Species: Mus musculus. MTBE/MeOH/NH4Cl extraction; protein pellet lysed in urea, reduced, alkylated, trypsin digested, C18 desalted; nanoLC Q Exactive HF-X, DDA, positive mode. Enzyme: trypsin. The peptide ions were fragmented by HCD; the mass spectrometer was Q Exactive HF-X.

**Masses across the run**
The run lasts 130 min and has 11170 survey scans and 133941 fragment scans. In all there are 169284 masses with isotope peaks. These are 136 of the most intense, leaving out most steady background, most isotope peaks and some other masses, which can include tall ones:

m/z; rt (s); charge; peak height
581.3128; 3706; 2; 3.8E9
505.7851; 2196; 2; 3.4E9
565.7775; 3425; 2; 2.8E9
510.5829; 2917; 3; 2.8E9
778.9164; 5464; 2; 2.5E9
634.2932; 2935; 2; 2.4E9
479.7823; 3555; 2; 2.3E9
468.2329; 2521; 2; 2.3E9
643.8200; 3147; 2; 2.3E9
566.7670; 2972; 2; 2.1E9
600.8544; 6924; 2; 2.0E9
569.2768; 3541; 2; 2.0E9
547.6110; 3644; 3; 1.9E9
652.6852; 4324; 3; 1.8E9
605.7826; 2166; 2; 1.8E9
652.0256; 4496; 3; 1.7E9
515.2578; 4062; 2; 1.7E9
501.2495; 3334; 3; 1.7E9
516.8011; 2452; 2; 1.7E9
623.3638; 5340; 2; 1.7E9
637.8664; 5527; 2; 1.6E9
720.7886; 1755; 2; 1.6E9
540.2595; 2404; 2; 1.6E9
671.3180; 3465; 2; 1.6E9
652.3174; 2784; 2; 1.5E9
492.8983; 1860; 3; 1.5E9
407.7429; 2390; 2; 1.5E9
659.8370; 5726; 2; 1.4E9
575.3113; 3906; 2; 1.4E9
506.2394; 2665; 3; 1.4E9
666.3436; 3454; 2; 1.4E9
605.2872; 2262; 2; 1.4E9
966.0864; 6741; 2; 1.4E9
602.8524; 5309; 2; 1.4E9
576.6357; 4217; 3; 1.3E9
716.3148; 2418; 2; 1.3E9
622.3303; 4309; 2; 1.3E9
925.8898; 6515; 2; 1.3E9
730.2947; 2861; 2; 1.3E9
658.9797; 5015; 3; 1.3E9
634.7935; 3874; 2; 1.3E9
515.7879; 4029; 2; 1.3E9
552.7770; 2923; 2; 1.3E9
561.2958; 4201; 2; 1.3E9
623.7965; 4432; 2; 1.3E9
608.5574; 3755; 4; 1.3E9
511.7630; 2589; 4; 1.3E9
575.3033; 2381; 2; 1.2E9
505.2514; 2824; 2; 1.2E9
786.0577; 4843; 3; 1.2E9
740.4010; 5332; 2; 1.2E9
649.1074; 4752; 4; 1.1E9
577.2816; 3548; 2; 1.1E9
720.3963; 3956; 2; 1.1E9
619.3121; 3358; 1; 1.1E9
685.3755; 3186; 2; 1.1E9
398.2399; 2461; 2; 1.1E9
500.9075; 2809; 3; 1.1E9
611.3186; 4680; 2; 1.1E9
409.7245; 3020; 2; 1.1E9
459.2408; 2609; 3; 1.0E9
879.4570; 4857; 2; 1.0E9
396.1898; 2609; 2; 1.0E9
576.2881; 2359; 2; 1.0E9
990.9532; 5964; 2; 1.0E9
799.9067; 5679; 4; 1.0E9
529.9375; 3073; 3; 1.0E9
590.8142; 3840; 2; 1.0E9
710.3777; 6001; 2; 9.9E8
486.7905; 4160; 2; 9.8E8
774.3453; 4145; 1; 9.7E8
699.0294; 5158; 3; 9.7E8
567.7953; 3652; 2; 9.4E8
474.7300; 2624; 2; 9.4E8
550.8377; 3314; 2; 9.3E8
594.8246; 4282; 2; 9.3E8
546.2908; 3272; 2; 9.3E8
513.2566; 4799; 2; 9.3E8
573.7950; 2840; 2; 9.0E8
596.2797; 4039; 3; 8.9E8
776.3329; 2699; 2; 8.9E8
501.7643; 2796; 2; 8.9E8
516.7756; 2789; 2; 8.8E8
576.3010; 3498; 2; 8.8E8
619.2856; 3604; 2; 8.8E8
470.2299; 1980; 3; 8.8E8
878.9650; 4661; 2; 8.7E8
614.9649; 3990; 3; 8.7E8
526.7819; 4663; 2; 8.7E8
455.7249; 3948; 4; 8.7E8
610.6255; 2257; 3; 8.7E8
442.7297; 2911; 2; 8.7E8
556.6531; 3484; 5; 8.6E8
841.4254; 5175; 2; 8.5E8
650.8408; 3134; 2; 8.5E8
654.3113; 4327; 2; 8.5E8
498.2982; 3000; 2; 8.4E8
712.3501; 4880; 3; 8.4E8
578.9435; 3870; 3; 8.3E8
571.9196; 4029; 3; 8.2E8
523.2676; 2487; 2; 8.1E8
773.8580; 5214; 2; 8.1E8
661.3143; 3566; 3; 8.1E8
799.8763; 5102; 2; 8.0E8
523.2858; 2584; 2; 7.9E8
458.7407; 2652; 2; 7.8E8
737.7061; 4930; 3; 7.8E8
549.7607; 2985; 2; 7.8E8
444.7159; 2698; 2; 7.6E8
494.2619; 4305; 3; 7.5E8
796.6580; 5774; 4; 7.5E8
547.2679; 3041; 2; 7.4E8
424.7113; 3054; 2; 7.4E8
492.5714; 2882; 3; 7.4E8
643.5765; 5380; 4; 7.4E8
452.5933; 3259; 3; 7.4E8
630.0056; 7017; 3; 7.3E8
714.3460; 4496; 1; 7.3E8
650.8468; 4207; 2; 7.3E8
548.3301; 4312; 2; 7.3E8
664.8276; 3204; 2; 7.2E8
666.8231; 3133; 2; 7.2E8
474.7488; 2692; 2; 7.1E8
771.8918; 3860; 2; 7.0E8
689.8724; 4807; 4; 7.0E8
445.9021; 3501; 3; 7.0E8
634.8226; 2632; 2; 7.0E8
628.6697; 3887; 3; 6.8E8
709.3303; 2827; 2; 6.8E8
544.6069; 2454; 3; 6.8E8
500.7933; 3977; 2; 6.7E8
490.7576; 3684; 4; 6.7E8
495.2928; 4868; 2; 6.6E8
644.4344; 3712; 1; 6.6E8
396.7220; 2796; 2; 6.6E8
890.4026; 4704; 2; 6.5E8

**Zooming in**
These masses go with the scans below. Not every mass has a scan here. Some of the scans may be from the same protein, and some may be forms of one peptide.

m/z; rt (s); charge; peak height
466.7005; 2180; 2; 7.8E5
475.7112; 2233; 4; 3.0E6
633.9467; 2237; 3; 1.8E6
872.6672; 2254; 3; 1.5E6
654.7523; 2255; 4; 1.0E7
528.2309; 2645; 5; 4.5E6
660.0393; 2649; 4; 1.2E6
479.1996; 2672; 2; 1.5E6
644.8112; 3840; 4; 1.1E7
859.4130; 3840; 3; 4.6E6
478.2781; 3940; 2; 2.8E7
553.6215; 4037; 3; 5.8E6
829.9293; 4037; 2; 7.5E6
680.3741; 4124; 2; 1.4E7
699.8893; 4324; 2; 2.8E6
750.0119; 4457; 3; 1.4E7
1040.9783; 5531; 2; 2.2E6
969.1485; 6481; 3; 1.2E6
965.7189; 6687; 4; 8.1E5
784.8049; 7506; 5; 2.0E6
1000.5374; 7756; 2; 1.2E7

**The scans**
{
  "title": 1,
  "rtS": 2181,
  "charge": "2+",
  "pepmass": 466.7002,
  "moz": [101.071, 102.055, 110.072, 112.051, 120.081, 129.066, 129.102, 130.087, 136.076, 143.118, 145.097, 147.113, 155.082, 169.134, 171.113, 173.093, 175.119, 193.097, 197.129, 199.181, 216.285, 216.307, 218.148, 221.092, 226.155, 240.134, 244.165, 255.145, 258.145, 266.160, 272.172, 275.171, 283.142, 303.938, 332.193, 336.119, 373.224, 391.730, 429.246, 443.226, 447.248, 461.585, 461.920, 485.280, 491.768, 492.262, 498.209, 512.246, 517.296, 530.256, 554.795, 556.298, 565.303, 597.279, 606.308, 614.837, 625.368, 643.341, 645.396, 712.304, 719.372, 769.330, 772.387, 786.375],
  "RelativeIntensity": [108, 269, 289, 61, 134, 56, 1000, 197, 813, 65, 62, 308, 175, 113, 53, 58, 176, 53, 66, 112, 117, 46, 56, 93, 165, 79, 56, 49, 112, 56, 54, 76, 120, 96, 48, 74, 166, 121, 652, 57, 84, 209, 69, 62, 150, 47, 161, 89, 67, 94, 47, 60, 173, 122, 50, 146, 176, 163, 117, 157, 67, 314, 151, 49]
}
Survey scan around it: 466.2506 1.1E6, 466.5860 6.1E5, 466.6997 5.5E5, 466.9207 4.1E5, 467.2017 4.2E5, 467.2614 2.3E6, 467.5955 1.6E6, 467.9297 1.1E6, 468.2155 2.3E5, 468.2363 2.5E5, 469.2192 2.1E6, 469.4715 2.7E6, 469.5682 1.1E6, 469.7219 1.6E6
Interpreted peaks: 136.076 (Imm-Y); 175.119 (y1); 193.097 (a2); 221.092 (b2); 336.119 (b3); 498.209 (y3); 597.279 (y4); 712.304 (y5); 769.330 (y6)
Proposed peptide: YGDVYC[Carbamidomethyl]R 0.99
Protein: Sushi-repeat-containing protein SRPX (Srpx, Q9R0M3)

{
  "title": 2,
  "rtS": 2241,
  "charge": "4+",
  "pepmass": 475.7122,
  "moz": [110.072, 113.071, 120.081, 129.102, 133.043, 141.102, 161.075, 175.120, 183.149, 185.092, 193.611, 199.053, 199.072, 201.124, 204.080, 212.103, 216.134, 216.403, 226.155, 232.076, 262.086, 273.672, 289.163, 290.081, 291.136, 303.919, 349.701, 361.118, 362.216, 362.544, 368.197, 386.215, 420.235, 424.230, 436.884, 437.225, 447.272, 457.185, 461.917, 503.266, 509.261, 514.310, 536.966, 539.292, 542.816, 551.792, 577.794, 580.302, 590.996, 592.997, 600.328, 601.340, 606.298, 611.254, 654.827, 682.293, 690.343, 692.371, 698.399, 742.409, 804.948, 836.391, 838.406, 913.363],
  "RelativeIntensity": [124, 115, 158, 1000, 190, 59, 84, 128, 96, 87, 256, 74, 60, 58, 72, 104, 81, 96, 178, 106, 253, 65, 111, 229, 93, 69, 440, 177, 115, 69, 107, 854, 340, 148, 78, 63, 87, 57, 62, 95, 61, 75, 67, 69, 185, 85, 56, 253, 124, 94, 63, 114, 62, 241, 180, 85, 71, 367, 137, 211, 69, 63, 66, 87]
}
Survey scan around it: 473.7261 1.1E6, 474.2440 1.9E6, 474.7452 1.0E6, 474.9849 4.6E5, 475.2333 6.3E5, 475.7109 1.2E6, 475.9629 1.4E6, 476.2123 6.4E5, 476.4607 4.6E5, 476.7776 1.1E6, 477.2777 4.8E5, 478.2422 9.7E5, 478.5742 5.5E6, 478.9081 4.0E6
Interpreted peaks: 110.072 (Imm-H); 120.081 (Imm-F); 133.043 (a1); 175.120 (y1); 193.611 (y4^2); 212.103 (internal PGG); 262.086 (a2); 289.163 (y3); 290.081 (b2); 349.701 (y7^2); 361.118 (b3); 386.215 (y4); 436.884 (y13^3); 457.185 (internal HFGD); 509.261 (y10^2); 514.310 (y5); 577.794 (y11^2); 601.340 (y6); 606.298 (y12^2); 611.254 (internal PGHFGD); 654.827 (y13^2); 690.343 (y14^2); 698.399 (y7)
Proposed peptide: C[Carbamidomethyl]EAC[Carbamidomethyl]APGHFGDPSKPGGR 0.99
Protein: Laminin subunit beta-2 (Lamb2, Q61292)

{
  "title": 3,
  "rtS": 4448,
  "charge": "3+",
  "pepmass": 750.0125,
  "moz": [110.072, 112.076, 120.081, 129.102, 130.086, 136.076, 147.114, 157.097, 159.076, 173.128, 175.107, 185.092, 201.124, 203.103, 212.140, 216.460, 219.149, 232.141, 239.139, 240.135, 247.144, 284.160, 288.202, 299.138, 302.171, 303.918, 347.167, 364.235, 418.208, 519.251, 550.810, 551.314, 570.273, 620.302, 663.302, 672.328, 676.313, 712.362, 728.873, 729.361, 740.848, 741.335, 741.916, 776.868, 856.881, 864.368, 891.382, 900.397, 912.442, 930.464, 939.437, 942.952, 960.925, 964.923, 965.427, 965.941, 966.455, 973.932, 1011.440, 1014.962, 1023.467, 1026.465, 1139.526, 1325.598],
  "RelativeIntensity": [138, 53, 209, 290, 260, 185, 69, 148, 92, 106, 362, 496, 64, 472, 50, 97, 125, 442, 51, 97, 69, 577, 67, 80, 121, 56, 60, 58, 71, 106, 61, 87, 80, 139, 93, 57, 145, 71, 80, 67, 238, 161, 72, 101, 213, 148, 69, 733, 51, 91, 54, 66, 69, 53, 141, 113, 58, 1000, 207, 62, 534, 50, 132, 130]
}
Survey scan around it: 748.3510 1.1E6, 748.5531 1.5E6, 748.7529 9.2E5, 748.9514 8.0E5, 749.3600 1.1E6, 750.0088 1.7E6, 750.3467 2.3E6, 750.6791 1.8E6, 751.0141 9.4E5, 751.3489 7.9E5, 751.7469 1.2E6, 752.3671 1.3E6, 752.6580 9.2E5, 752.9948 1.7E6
Interpreted peaks: 120.081 (Imm-F); 173.128 (internal TV-CO); 175.107 (a2); 185.092 (b2-H2O); 201.124 (internal TV); 203.103 (b2); 219.149 (internal VF-CO); 232.141 (y2); 247.144 (internal VF); 284.160 (b3-H2O); 302.171 (b3); 347.167 (y3); 418.208 (y4); 519.251 (y5); 570.273 (y10^2); 620.302 (y6); 663.302 (y12^2); 741.335 (b13-H2O^2); 776.868 (y14^2); 856.881 (y15^2); 864.368 (y8); 900.397 (y16^2); 964.923 (y17-H2O^2); 965.427 (y17-NH3^2); 973.932 (y17^2); 1011.440 (y9); 1014.962 (y18-NH3^2); 1023.467 (y18^2); 1139.526 (y10); 1325.598 (y12)
Proposed peptide: TTVFSC[Carbamidomethyl]NLGEKFDETTADGR 0.99
Protein: Fatty acid-binding protein 5 (Fabp5, Q05816)

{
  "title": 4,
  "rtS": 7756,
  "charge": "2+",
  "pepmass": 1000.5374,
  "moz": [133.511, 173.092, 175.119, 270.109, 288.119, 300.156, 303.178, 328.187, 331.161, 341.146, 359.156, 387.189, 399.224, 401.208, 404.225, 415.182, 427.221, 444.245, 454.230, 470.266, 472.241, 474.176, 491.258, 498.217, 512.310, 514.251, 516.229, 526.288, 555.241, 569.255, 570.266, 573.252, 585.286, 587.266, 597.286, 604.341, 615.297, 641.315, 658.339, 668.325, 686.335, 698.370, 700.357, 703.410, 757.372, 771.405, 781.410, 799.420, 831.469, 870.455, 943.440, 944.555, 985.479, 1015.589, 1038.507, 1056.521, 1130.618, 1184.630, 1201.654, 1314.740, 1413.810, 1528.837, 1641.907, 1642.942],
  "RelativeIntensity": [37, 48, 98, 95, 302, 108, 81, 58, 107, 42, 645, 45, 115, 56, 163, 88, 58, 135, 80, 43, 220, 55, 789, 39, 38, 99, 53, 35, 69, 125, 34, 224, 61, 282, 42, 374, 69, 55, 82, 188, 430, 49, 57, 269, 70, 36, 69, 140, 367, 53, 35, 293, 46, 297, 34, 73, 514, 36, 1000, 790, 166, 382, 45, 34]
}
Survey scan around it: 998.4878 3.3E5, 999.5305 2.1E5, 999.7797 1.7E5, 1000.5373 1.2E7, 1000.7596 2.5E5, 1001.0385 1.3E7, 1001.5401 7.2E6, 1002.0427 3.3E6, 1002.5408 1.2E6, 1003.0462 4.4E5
Interpreted peaks: 175.119 (y1); 303.178 (y2); 555.241 (b5-H2O); 573.252 (b5); 658.339 (a6); 668.325 (b6-H2O); 686.335 (b6); 781.410 (b7-H2O); 799.420 (b7); 1201.654 (y9); 1314.740 (y10)
Proposed peptide: NELSELLQLSDIRWQR 0.90
Protein: T-cell activation inhibitor, mitochondrial (TCAIM, Q66JZ4)

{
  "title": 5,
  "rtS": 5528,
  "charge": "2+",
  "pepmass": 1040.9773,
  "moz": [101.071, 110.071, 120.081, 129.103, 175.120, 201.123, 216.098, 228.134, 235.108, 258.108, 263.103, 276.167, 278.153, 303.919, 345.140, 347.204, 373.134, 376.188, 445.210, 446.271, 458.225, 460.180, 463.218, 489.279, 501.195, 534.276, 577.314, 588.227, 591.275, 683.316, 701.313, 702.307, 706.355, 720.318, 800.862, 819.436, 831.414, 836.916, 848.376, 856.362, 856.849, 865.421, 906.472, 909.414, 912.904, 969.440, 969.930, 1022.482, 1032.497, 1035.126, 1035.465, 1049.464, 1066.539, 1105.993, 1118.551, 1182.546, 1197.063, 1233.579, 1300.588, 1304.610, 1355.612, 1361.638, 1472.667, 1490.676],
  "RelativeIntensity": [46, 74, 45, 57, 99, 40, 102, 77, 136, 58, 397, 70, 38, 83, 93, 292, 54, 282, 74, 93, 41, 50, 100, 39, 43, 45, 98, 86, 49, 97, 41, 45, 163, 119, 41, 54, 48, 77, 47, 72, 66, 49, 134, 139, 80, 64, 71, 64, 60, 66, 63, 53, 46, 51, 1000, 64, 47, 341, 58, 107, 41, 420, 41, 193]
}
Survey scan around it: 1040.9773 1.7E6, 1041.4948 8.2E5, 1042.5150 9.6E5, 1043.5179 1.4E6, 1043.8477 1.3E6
Interpreted peaks: 101.071 (Imm-Q); 120.081 (Imm-F); 175.120 (y1); 201.123 (internal LS); 216.098 (internal SQ); 235.108 (a2); 258.108 (internal QE); 263.103 (b2); 276.167 (y2); 345.140 (internal SQE); 347.204 (y3); 373.134 (internal EGAD); 376.188 (b3); 445.210 (b4-H2O); 446.271 (y4); 458.225 (internal LSQE); 463.218 (b4); 577.314 (y5); 591.275 (b5); 702.307 (b6-H2O); 706.355 (y6); 720.318 (b6); 800.862 (y15-H2O^2); 819.436 (y7); 848.376 (b8); 906.472 (y8); 1118.551 (y10); 1233.579 (y11); 1304.610 (y12); 1361.638 (y13); 1472.667 (y14-H2O); 1490.676 (y14)
Proposed peptide: DFLSQEGADPDSIEMVATR 0.99
Protein: Laminin subunit beta-2 (Lamb2, Q61292)

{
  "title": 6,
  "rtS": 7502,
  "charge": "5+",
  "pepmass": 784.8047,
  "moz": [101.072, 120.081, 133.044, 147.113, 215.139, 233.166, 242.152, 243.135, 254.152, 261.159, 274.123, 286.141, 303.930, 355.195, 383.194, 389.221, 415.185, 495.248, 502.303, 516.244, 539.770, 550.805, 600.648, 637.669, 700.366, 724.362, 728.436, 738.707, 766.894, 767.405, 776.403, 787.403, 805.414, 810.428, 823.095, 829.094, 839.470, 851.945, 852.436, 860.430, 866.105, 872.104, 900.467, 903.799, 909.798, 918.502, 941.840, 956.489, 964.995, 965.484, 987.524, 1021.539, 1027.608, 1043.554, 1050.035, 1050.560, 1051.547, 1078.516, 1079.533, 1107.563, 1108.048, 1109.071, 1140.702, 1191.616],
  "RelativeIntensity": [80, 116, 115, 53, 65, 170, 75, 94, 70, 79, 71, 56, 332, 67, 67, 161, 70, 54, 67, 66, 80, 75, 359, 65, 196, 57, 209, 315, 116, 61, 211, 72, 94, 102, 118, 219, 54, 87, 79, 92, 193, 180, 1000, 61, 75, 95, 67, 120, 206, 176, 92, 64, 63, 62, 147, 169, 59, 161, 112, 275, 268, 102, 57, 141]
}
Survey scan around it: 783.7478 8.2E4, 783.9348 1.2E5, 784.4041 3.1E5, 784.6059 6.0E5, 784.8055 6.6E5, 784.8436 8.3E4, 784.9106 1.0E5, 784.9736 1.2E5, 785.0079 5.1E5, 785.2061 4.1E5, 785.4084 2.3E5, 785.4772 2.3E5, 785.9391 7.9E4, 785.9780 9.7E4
Interpreted peaks: 101.072 (Imm-Q); 120.081 (Imm-F); 133.044 (Imm-C(cam)); 215.139 (internal TI); 233.166 (a2); 242.152 (internal LQ); 243.135 (internal EL); 261.159 (b2); 274.123 (internal LC[Carbamidomethyl]); 286.141 (internal IDG); 389.221 (b3); 415.185 (internal DGLE); 495.248 (y8^2); 502.303 (b4); 600.648 (y16^3); 700.366 (y19^3); 724.362 (y6); 738.707 (y20^3); 766.894 (y13^2); 776.403 (y21^3); 787.403 (b7-H2O); 805.414 (b7); 829.094 (y23^3); 851.945 (y15^2); 852.436 (y7); 872.104 (y24^3); 900.467 (y16^2); 909.798 (y25^3); 918.502 (b8); 956.489 (y17-NH3^2); 964.995 (y17^2); 1021.539 (y18^2); 1050.035 (y19^2); 1078.516 (b9); 1107.563 (y20^2); 1191.616 (b10)
Proposed peptide: FLQLSSELC[Carbamidomethyl]LIEGTIDGLEPGLHGLHVHQYGDLTR picked at isotope +2 0.99
Protein: Copper chaperone for superoxide dismutase (Ccs, Q9WU84)

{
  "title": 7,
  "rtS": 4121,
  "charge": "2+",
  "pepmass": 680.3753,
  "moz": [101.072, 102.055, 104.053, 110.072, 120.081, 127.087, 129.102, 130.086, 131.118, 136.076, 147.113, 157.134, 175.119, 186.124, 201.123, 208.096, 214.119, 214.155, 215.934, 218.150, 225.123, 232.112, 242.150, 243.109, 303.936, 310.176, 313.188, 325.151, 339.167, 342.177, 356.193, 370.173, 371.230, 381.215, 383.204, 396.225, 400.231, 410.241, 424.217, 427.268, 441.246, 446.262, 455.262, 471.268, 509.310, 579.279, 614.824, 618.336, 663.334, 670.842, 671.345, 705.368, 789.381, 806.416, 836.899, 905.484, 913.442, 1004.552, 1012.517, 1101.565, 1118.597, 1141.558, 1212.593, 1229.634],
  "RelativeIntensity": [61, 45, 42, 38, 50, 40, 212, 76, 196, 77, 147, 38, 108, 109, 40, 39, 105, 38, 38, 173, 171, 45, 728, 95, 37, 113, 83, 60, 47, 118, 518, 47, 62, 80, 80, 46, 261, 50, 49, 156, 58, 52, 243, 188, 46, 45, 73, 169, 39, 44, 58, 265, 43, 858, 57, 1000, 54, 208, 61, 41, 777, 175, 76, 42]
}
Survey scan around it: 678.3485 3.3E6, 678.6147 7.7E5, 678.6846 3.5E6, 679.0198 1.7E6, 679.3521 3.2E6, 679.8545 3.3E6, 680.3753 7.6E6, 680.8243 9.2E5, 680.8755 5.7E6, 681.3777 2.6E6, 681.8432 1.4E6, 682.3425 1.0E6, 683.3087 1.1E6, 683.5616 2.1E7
Interpreted peaks: 101.072 (Imm-Q); 120.081 (Imm-F); 175.119 (y1); 186.124 (internal NV-CO); 201.123 (internal VT); 214.119 (internal NV); 214.155 (a2); 225.123 (b2-NH3); 242.150 (b2); 243.109 (internal QN); 313.188 (internal NVV); 339.167 (b3-NH3); 342.177 (internal QNV); 356.193 (b3); 383.204 (y3-NH3); 400.231 (y3); 427.268 (a4); 441.246 (internal QNVV); 455.262 (b4); 471.268 (y4); 614.824 (y11-H2O^2); 618.336 (y5); 705.368 (y6); 806.416 (y7); 905.484 (y8); 1004.552 (y9); 1101.565 (y10-NH3); 1118.597 (y10); 1229.634 (y11-NH3)
Proposed peptide: IQNVVTSFAPQR 0.99
Protein: Laminin subunit beta-2 (Lamb2, Q61292)

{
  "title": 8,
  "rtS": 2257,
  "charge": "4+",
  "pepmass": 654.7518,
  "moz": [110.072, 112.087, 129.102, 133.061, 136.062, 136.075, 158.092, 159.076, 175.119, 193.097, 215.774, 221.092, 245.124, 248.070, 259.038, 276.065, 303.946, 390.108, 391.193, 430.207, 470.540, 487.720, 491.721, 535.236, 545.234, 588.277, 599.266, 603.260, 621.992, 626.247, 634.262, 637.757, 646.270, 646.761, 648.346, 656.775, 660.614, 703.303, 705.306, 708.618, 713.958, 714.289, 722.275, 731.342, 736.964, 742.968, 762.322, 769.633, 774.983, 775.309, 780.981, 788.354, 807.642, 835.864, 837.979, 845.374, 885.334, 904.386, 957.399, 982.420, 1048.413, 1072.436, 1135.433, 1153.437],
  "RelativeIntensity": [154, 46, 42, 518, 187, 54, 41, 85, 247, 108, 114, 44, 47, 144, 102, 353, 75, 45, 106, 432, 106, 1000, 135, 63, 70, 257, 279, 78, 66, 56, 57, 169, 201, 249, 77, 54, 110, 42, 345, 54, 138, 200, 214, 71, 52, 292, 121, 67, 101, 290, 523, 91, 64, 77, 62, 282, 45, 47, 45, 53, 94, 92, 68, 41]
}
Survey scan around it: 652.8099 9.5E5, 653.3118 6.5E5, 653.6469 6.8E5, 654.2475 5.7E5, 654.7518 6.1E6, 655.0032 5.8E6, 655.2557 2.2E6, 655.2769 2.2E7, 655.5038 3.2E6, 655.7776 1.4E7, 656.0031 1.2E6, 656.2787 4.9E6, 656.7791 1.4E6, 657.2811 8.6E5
Interpreted peaks: 110.072 (Imm-H); 112.087 (Imm-R-NH3); 158.092 (y1-NH3); 159.076 (internal AS); 175.119 (y1); 248.070 (a2); 276.065 (b2); 390.108 (b3); 391.193 (y3); 470.540 (y14^3); 491.721 (y9^2); 535.236 (y10^2); 599.266 (y12^2); 603.260 (y17^3); 656.775 (y13^2); 660.614 (y19^3); 705.306 (y14^2); 713.958 (y20^3); 714.289 (y20^3 iso1); 742.968 (y21^3); 762.322 (y15^2); 780.981 (y22^3); 788.354 (y7); 835.864 (y16^2); 845.374 (y8); 904.386 (y17^2)
Proposed peptide: DC[Carbamidomethyl]NSC[Carbamidomethyl]GDHFNPDGASHGGPQDTDR 0.99
Protein: Copper chaperone for superoxide dismutase (Ccs, Q9WU84)
Further peaks fit a co-eluting peptide: GYDDRDYYSR (2+), giving 221.092 (b2); 588.277 (y4); 703.303 (y5); 722.275 (b6); 885.334 (b7); 1135.433 (b9)

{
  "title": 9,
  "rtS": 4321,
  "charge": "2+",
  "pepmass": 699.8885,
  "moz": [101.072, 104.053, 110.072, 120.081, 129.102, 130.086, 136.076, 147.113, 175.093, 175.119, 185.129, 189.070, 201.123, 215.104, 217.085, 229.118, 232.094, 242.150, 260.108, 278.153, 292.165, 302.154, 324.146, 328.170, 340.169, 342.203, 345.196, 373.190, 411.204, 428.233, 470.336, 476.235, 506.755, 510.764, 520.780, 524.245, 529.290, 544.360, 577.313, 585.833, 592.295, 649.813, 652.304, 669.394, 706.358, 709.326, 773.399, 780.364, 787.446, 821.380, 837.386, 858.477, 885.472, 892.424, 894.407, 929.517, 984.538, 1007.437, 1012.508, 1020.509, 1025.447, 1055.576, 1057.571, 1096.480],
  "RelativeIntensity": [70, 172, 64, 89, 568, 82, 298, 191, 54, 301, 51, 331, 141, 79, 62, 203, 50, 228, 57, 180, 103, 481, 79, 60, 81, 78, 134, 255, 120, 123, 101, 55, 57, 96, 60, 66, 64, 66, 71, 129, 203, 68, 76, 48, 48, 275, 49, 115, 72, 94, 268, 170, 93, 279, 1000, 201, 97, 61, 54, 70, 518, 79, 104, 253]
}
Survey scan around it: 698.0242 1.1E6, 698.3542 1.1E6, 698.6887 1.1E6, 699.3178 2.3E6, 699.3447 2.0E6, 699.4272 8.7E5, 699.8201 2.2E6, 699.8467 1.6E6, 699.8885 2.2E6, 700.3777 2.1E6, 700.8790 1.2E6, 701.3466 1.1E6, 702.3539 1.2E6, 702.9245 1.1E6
Interpreted peaks: 101.072 (Imm-Q); 175.119 (y1); 201.123 (a2); 229.118 (b2); 342.203 (b3); 520.780 (y9-NH3^2); 529.290 (y9^2); 544.360 (y4); 577.313 (y10-NH3^2); 585.833 (y10^2); 787.446 (y6); 858.477 (y7); 929.517 (y8); 1057.571 (y9)
Proposed peptide: DLLQAAQDKLQR 0.99
Protein: Laminin subunit beta-2 (Lamb2, Q61292)

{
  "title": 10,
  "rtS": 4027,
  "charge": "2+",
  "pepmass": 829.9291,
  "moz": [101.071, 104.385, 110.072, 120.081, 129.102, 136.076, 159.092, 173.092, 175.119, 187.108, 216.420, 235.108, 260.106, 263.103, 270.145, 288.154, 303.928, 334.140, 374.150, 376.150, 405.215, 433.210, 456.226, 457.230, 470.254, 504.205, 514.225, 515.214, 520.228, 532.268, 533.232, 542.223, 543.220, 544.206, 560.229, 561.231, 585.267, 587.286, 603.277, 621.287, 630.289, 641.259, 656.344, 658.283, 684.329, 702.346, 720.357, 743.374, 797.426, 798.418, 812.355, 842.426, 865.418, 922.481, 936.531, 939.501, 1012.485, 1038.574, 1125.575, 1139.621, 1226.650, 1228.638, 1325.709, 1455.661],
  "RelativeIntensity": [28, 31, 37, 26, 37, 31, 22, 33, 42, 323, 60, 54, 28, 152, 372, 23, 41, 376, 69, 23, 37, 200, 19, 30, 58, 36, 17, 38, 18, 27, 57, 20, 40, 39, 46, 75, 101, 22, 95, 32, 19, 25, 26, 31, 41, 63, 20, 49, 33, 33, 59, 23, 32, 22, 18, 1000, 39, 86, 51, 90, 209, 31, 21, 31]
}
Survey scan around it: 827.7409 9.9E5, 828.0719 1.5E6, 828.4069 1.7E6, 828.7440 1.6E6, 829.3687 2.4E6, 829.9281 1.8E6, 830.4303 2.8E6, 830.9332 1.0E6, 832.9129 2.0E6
Interpreted peaks: 110.072 (Imm-H); 120.081 (Imm-F); 175.119 (y1); 235.108 (a2); 263.103 (b2); 334.140 (b3); 405.215 (a4); 433.210 (b4); 470.254 (y9^2); 603.277 (b6-H2O); 621.287 (b6); 656.344 (y6); 702.346 (b7-H2O); 720.357 (b7); 743.374 (y7); 922.481 (y9-NH3); 939.501 (y9); 1038.574 (y10); 1139.621 (y11); 1226.650 (y12); 1325.709 (y13)
Proposed peptide: DFAVSTVPVSGSSHLR 0.99
Protein: Putative hydrolase DDAH2 (Ddah2, Q99LD8)
Further peaks fit a co-eluting peptide: ATLQEGHQFLC[Carbamidomethyl]STPA (2+), giving 173.092 (b2); 187.108 (y2); 288.154 (y3); 865.418 (b8); 1012.485 (b9); 1125.575 (b10)

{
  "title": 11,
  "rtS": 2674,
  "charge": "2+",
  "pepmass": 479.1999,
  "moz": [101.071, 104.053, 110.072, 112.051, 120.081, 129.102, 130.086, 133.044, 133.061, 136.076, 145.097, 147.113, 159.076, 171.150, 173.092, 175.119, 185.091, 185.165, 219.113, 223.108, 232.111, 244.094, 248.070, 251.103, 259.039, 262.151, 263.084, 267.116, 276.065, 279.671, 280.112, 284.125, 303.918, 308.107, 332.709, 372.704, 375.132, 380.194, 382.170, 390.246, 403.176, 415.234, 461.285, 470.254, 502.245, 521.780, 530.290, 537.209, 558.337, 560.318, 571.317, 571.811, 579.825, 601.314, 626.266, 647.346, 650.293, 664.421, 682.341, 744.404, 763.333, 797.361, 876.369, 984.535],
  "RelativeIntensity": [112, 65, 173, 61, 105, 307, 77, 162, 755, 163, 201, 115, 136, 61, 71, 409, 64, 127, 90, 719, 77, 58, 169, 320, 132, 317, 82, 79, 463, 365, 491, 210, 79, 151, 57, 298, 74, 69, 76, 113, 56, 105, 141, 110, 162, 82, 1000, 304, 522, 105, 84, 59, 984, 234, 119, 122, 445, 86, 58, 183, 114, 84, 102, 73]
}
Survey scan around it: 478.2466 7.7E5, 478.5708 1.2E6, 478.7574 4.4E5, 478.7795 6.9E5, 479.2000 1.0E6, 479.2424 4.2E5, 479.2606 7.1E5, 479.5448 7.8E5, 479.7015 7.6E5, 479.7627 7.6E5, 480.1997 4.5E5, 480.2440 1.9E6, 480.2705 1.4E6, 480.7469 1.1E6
Interpreted peaks: 120.081 (Imm-F); 133.044 (a1); 175.119 (y1); 262.151 (y2); 280.112 (a2); 308.107 (b2); 403.176 (b3-H2O); 537.209 (y4); 650.293 (y5); 797.361 (y6)
Proposed peptide: C[Carbamidomethyl]FIC[Carbamidomethyl]DSR 0.50; or C[Carbamidomethyl]FLC[Carbamidomethyl]DSR 0.50
Protein: Laminin subunit beta-2 (Lamb2, Q61292) (or a close relative)

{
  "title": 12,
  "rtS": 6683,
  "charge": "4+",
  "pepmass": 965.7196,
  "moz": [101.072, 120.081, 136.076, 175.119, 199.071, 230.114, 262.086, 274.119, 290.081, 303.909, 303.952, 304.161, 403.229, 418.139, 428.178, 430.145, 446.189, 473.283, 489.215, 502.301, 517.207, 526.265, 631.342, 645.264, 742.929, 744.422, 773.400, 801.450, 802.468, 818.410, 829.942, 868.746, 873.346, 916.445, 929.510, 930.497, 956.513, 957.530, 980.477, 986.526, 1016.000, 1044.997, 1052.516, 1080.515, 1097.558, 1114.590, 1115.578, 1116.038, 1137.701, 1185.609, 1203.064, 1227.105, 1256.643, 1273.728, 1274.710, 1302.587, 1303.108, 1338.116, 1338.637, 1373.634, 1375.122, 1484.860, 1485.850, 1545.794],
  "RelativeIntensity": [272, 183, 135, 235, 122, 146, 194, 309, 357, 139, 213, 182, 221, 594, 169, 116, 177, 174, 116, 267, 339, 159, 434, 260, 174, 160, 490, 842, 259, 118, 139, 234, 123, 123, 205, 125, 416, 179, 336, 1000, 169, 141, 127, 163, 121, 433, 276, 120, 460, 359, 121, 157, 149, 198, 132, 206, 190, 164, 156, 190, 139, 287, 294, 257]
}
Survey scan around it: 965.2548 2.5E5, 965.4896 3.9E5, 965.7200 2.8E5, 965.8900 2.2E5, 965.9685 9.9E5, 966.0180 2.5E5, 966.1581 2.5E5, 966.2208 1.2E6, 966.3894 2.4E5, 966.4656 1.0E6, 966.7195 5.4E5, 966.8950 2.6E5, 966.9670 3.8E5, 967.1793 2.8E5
Interpreted peaks: 101.072 (Imm-Q); 120.081 (Imm-F); 136.076 (Imm-Y); 175.119 (y1); 262.086 (a2); 290.081 (b2); 304.161 (y2); 403.229 (y3); 418.139 (b3); 489.215 (a4); 502.301 (y4); 517.207 (b4); 631.342 (y5); 645.264 (b5); 744.422 (y6); 801.450 (y7); 868.746 (b21^3); 929.510 (y8); 986.526 (y9); 1044.997 (b17^2); 1097.558 (y10-NH3); 1114.590 (y10); 1185.609 (y11); 1256.643 (y12); 1302.587 (b21^2); 1338.116 (b22^2); 1373.634 (b23^2)
Proposed peptide: C[Carbamidomethyl]EQVQPGYFRPFLDHLTWEAEAAQGQGLEVVER 0.99
Protein: Laminin subunit beta-2 (Lamb2, Q61292)

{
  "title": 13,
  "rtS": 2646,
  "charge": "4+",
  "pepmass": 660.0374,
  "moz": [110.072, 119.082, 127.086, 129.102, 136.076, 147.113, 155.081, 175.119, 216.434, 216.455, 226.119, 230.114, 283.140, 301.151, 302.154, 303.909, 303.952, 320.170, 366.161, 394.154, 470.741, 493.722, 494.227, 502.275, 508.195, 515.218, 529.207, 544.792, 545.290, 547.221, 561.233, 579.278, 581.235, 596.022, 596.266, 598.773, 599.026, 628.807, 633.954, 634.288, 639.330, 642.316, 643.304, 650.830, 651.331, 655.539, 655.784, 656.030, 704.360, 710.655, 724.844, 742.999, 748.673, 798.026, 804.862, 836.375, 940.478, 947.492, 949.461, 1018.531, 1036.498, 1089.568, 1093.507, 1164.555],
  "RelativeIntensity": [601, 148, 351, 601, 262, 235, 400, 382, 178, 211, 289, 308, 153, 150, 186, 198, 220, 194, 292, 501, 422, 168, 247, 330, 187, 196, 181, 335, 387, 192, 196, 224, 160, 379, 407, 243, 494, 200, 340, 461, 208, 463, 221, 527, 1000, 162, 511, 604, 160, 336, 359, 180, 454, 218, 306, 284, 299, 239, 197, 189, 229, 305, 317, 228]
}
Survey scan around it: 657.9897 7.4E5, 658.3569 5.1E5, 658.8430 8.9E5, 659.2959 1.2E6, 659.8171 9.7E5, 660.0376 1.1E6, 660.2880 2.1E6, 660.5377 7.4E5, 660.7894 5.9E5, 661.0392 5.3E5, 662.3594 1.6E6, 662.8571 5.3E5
Interpreted peaks: 110.072 (Imm-H); 136.076 (Imm-Y); 175.119 (y1); 320.170 (y6^2); 366.161 (a3); 394.154 (b3); 470.741 (y9^2); 502.275 (y5); 508.195 (b4); 515.218 (b9^2); 633.954 (y17^3); 634.288 (y17^3 iso1); 639.330 (y6); 655.539 (precursor-H2O^4); 655.784 (precursor-NH3^4); 656.030 (precursor-NH3^4 iso1); 710.655 (y19^3); 724.844 (y13^2); 748.673 (y20^3); 804.862 (y14^2); 940.478 (y9)
Proposed peptide: C[Pyro-carbamidomethyl]LHNTEGPHC[Carbamidomethyl]GYC[Carbamidomethyl]KPGFHGQAAR 0.40
Protein: Laminin subunit beta-2 (Lamb2, Q61292), if the peptide is right

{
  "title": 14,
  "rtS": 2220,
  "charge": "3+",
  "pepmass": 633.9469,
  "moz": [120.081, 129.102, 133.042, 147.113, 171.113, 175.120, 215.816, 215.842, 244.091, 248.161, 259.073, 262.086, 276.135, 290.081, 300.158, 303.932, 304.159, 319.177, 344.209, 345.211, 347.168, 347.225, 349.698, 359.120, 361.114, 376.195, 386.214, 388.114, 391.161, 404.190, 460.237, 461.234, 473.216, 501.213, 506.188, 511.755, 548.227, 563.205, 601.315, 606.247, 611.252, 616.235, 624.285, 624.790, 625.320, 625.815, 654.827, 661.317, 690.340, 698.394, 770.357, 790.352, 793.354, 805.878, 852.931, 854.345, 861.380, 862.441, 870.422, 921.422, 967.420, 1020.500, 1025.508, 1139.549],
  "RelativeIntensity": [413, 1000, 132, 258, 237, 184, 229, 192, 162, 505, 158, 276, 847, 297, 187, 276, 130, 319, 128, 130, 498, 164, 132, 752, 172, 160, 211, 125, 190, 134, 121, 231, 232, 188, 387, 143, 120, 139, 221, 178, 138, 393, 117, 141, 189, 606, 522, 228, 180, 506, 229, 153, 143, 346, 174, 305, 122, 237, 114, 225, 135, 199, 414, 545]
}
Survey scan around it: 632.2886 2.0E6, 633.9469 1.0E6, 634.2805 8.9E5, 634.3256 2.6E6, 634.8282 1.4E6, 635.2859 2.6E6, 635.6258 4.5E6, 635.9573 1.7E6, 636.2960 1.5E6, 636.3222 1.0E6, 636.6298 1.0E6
Same neutral mass as scan 2, at another charge and at about the same time. The peaks in common include that scan's b2, b3, y1, y4, y7, y7^2, y13^2 and y14^2.
Interpreted peaks: 120.081 (Imm-F); 133.042 (a1); 175.120 (y1); 262.086 (a2); 290.081 (b2); 349.698 (y7^2); 361.114 (b3); 386.214 (y4); 611.252 (internal PGHFGD); 654.827 (y13^2); 690.340 (y14^2); 698.394 (y7); 770.357 (y15^2); 805.878 (y16^2); 854.345 (b17-H2O^2); 861.380 (y17-H2O^2)
Proposed peptide: C[Carbamidomethyl]EAC[Carbamidomethyl]APGHFGDPSKPGGR 0.90
Protein: Laminin subunit beta-2 (Lamb2, Q61292)

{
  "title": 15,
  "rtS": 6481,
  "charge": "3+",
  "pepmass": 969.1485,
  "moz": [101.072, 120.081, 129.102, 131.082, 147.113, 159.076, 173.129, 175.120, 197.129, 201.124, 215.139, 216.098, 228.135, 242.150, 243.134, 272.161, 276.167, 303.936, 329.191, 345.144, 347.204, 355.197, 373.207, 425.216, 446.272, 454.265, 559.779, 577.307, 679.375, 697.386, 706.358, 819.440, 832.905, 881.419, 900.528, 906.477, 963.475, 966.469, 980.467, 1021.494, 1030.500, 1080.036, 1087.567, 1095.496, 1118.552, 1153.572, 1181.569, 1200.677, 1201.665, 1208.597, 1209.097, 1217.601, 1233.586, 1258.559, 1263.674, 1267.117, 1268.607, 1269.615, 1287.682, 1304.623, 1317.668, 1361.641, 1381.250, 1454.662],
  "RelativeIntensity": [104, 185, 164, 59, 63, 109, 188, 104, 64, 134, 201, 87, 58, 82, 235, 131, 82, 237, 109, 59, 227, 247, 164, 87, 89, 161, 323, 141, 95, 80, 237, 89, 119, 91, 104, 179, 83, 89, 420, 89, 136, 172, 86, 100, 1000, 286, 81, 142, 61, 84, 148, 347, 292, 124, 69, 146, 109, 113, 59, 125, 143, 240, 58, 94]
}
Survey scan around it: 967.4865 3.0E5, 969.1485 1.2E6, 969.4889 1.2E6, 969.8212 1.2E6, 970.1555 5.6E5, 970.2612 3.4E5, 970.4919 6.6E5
Compared with scan 5, the neutral mass is about 824.48 Da heavier. Shared peaks include scan 5's y5, y6, y7, y8, y10, y11, y12 and y13. Moved by the same mass: that scan's b2 to 1087.567 (b9 here), b3 to 1200.677 (b10 here), b4 to 1287.682 (b11 here).
Interpreted peaks: 101.072 (Imm-Q); 120.081 (Imm-F); 173.129 (internal LS-CO); 175.120 (y1); 201.124 (internal LS); 215.139 (a2); 216.098 (internal SQ); 242.150 (internal IQ); 243.134 (b2); 272.161 (internal VAT); 276.167 (y2); 329.191 (y3-H2O); 345.144 (internal SQE); 347.204 (y3); 446.272 (y4); 559.779 (y10^2); 577.307 (y5); 679.375 (b6-H2O); 697.386 (b6); 706.358 (y6); 819.440 (y7); 906.477 (y8); 963.475 (precursor-NH3^3); 1021.494 (y9); 1087.567 (b9); 1118.552 (y10); 1200.677 (b10); 1233.586 (y11); 1267.117 (y23-NH3^2); 1287.682 (b11); 1304.623 (y12); 1361.641 (y13)
Proposed peptide: ELIQNVKDFLSQEGADPDSIEMVATR 0.99
Protein: Laminin subunit beta-2 (Lamb2, Q61292)

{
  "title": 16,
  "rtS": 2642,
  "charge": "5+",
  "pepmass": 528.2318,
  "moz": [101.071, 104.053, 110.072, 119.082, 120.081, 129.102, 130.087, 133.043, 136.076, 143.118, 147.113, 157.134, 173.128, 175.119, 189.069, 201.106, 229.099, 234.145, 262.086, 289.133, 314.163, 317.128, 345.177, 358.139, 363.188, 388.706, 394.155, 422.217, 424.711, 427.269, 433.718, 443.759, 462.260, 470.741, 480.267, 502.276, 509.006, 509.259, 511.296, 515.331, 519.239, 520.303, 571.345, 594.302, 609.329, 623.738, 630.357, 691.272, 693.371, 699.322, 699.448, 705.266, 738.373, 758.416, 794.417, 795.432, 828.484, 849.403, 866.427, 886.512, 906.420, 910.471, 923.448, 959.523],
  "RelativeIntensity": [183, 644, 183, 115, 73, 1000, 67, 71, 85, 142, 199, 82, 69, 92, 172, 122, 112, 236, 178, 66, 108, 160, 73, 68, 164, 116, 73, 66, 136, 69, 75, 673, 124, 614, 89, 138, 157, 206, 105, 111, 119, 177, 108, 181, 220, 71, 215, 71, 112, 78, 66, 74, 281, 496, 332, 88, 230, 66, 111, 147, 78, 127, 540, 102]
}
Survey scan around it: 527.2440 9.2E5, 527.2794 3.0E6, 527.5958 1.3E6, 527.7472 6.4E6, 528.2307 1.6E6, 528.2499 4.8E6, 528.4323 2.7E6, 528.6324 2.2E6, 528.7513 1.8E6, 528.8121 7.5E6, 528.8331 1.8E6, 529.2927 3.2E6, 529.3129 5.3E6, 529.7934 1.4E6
Interpreted peaks: 101.071 (Imm-Q); 110.072 (Imm-H); 120.081 (Imm-F); 133.043 (Imm-C(cam)); 136.076 (Imm-Y); 175.119 (y1); 229.099 (a2); 314.163 (y9^3); 394.155 (b3); 422.217 (y8^2); 470.741 (y9^2); 502.276 (y5); 623.738 (b11^2); 705.266 (b12^2); 923.448 (y9-NH3)
Proposed peptide: C[Pyro-carbamidomethyl]LHNTEGPHC[Carbamidomethyl]GYC[Carbamidomethyl]KPGFHGQAAR 0.40
Protein: Laminin subunit beta-2 (Lamb2, Q61292), if the peptide is right

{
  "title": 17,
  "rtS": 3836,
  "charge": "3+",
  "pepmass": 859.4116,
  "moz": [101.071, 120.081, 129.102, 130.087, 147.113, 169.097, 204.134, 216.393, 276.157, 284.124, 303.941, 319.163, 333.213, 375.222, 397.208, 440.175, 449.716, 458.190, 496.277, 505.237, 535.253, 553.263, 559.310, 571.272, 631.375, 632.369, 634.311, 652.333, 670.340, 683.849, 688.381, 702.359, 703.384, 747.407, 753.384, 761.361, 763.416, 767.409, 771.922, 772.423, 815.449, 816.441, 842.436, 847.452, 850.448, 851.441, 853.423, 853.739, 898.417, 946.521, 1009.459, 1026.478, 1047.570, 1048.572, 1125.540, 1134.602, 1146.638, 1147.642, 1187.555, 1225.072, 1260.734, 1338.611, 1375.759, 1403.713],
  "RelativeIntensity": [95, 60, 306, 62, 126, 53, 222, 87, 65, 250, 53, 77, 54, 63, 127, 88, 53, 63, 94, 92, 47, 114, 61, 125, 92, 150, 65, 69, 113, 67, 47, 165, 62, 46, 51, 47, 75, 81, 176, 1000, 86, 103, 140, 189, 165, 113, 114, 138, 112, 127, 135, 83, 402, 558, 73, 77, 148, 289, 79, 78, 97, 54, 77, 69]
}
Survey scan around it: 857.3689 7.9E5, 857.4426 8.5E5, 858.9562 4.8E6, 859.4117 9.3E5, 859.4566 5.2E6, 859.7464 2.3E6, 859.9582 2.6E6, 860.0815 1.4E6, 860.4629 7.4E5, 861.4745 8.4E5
Interpreted peaks: 101.071 (Imm-Q); 120.081 (Imm-F); 129.102 (y1-H2O); 130.087 (y1-NH3); 147.113 (y1); 204.134 (y2); 319.163 (y3); 449.716 (y7^2); 505.237 (y4); 559.310 (b5); 683.849 (y12^2); 761.361 (y6); 853.423 (precursor-H2O^3); 853.739 (precursor-NH3^3); 898.417 (y7); 1009.459 (y17^2); 1026.478 (y8); 1125.540 (y9); 1338.611 (b12)
Proposed peptide: KTETVC[Carbamidomethyl]TFQDGALVQHQQWDGK 0.99
Protein: Fatty acid-binding protein 5 (Fabp5, Q05816)

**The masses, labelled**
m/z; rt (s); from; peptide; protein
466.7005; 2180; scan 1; YGDVYC[Carbamidomethyl]R; Srpx
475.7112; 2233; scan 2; C[Carbamidomethyl]EAC[Carbamidomethyl]APGHFGDPSKPGGR; Lamb2
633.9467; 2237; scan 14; C[Carbamidomethyl]EAC[Carbamidomethyl]APGHFGDPSKPGGR; Lamb2
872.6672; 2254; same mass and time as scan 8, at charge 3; DC[Carbamidomethyl]NSC[Carbamidomethyl]GDHFNPDGASHGGPQDTDR; Ccs
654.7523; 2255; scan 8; DC[Carbamidomethyl]NSC[Carbamidomethyl]GDHFNPDGASHGGPQDTDR; Ccs
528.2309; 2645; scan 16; C[Pyro-carbamidomethyl]LHNTEGPHC[Carbamidomethyl]GYC[Carbamidomethyl]KPGFHGQAAR (only a guess); Lamb2, if the peptide is right
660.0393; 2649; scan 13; C[Pyro-carbamidomethyl]LHNTEGPHC[Carbamidomethyl]GYC[Carbamidomethyl]KPGFHGQAAR (only a guess); Lamb2, if the peptide is right
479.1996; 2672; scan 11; C[Carbamidomethyl]FIC[Carbamidomethyl]DSR (I or L uncertain); Lamb2 (or a close relative)
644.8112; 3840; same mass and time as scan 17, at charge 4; KTETVC[Carbamidomethyl]TFQDGALVQHQQWDGK; Fabp5
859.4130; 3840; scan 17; KTETVC[Carbamidomethyl]TFQDGALVQHQQWDGK; Fabp5
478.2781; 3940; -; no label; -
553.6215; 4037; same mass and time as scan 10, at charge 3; DFAVSTVPVSGSSHLR; Ddah2
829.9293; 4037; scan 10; DFAVSTVPVSGSSHLR; Ddah2
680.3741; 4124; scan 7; IQNVVTSFAPQR; Lamb2
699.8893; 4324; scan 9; DLLQAAQDKLQR; Lamb2
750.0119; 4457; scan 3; TTVFSC[Carbamidomethyl]NLGEKFDETTADGR; Fabp5
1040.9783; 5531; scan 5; DFLSQEGADPDSIEMVATR; Lamb2
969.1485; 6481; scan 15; ELIQNVKDFLSQEGADPDSIEMVATR; Lamb2
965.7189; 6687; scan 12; C[Carbamidomethyl]EQVQPGYFRPFLDHLTWEAEAAQGQGLEVVER; Lamb2
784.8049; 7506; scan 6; FLQLSSELC[Carbamidomethyl]LIEGTIDGLEPGLHGLHVHQYGDLTR picked at isotope +2; Ccs
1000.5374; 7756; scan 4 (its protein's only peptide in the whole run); NELSELLQLSDIRWQR; TCAIM (rests on one peptide)

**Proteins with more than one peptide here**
- Scans 2, 5, 7, 9, 11, 12, 14 and 15: 7 peptides of Laminin subunit beta-2 (Lamb2, Q61292). These scans cover residues 91-97, 111-122, 555-587, 966-983, 1515-1540 and 1741-1752 of its 1799 residues. 1 of the peptides could also come from a close relative. Scans 13 and 16 may belong here too.
- Scans 3 and 17: 2 peptides of Fatty acid-binding protein 5 (Fabp5, Q05816). These scans cover residues 62-103 of its 135 residues.
- Scans 6 and 8: 2 peptides of Copper chaperone for superoxide dismutase (Ccs, Q9WU84). These scans cover residues 105-163 of its 274 residues.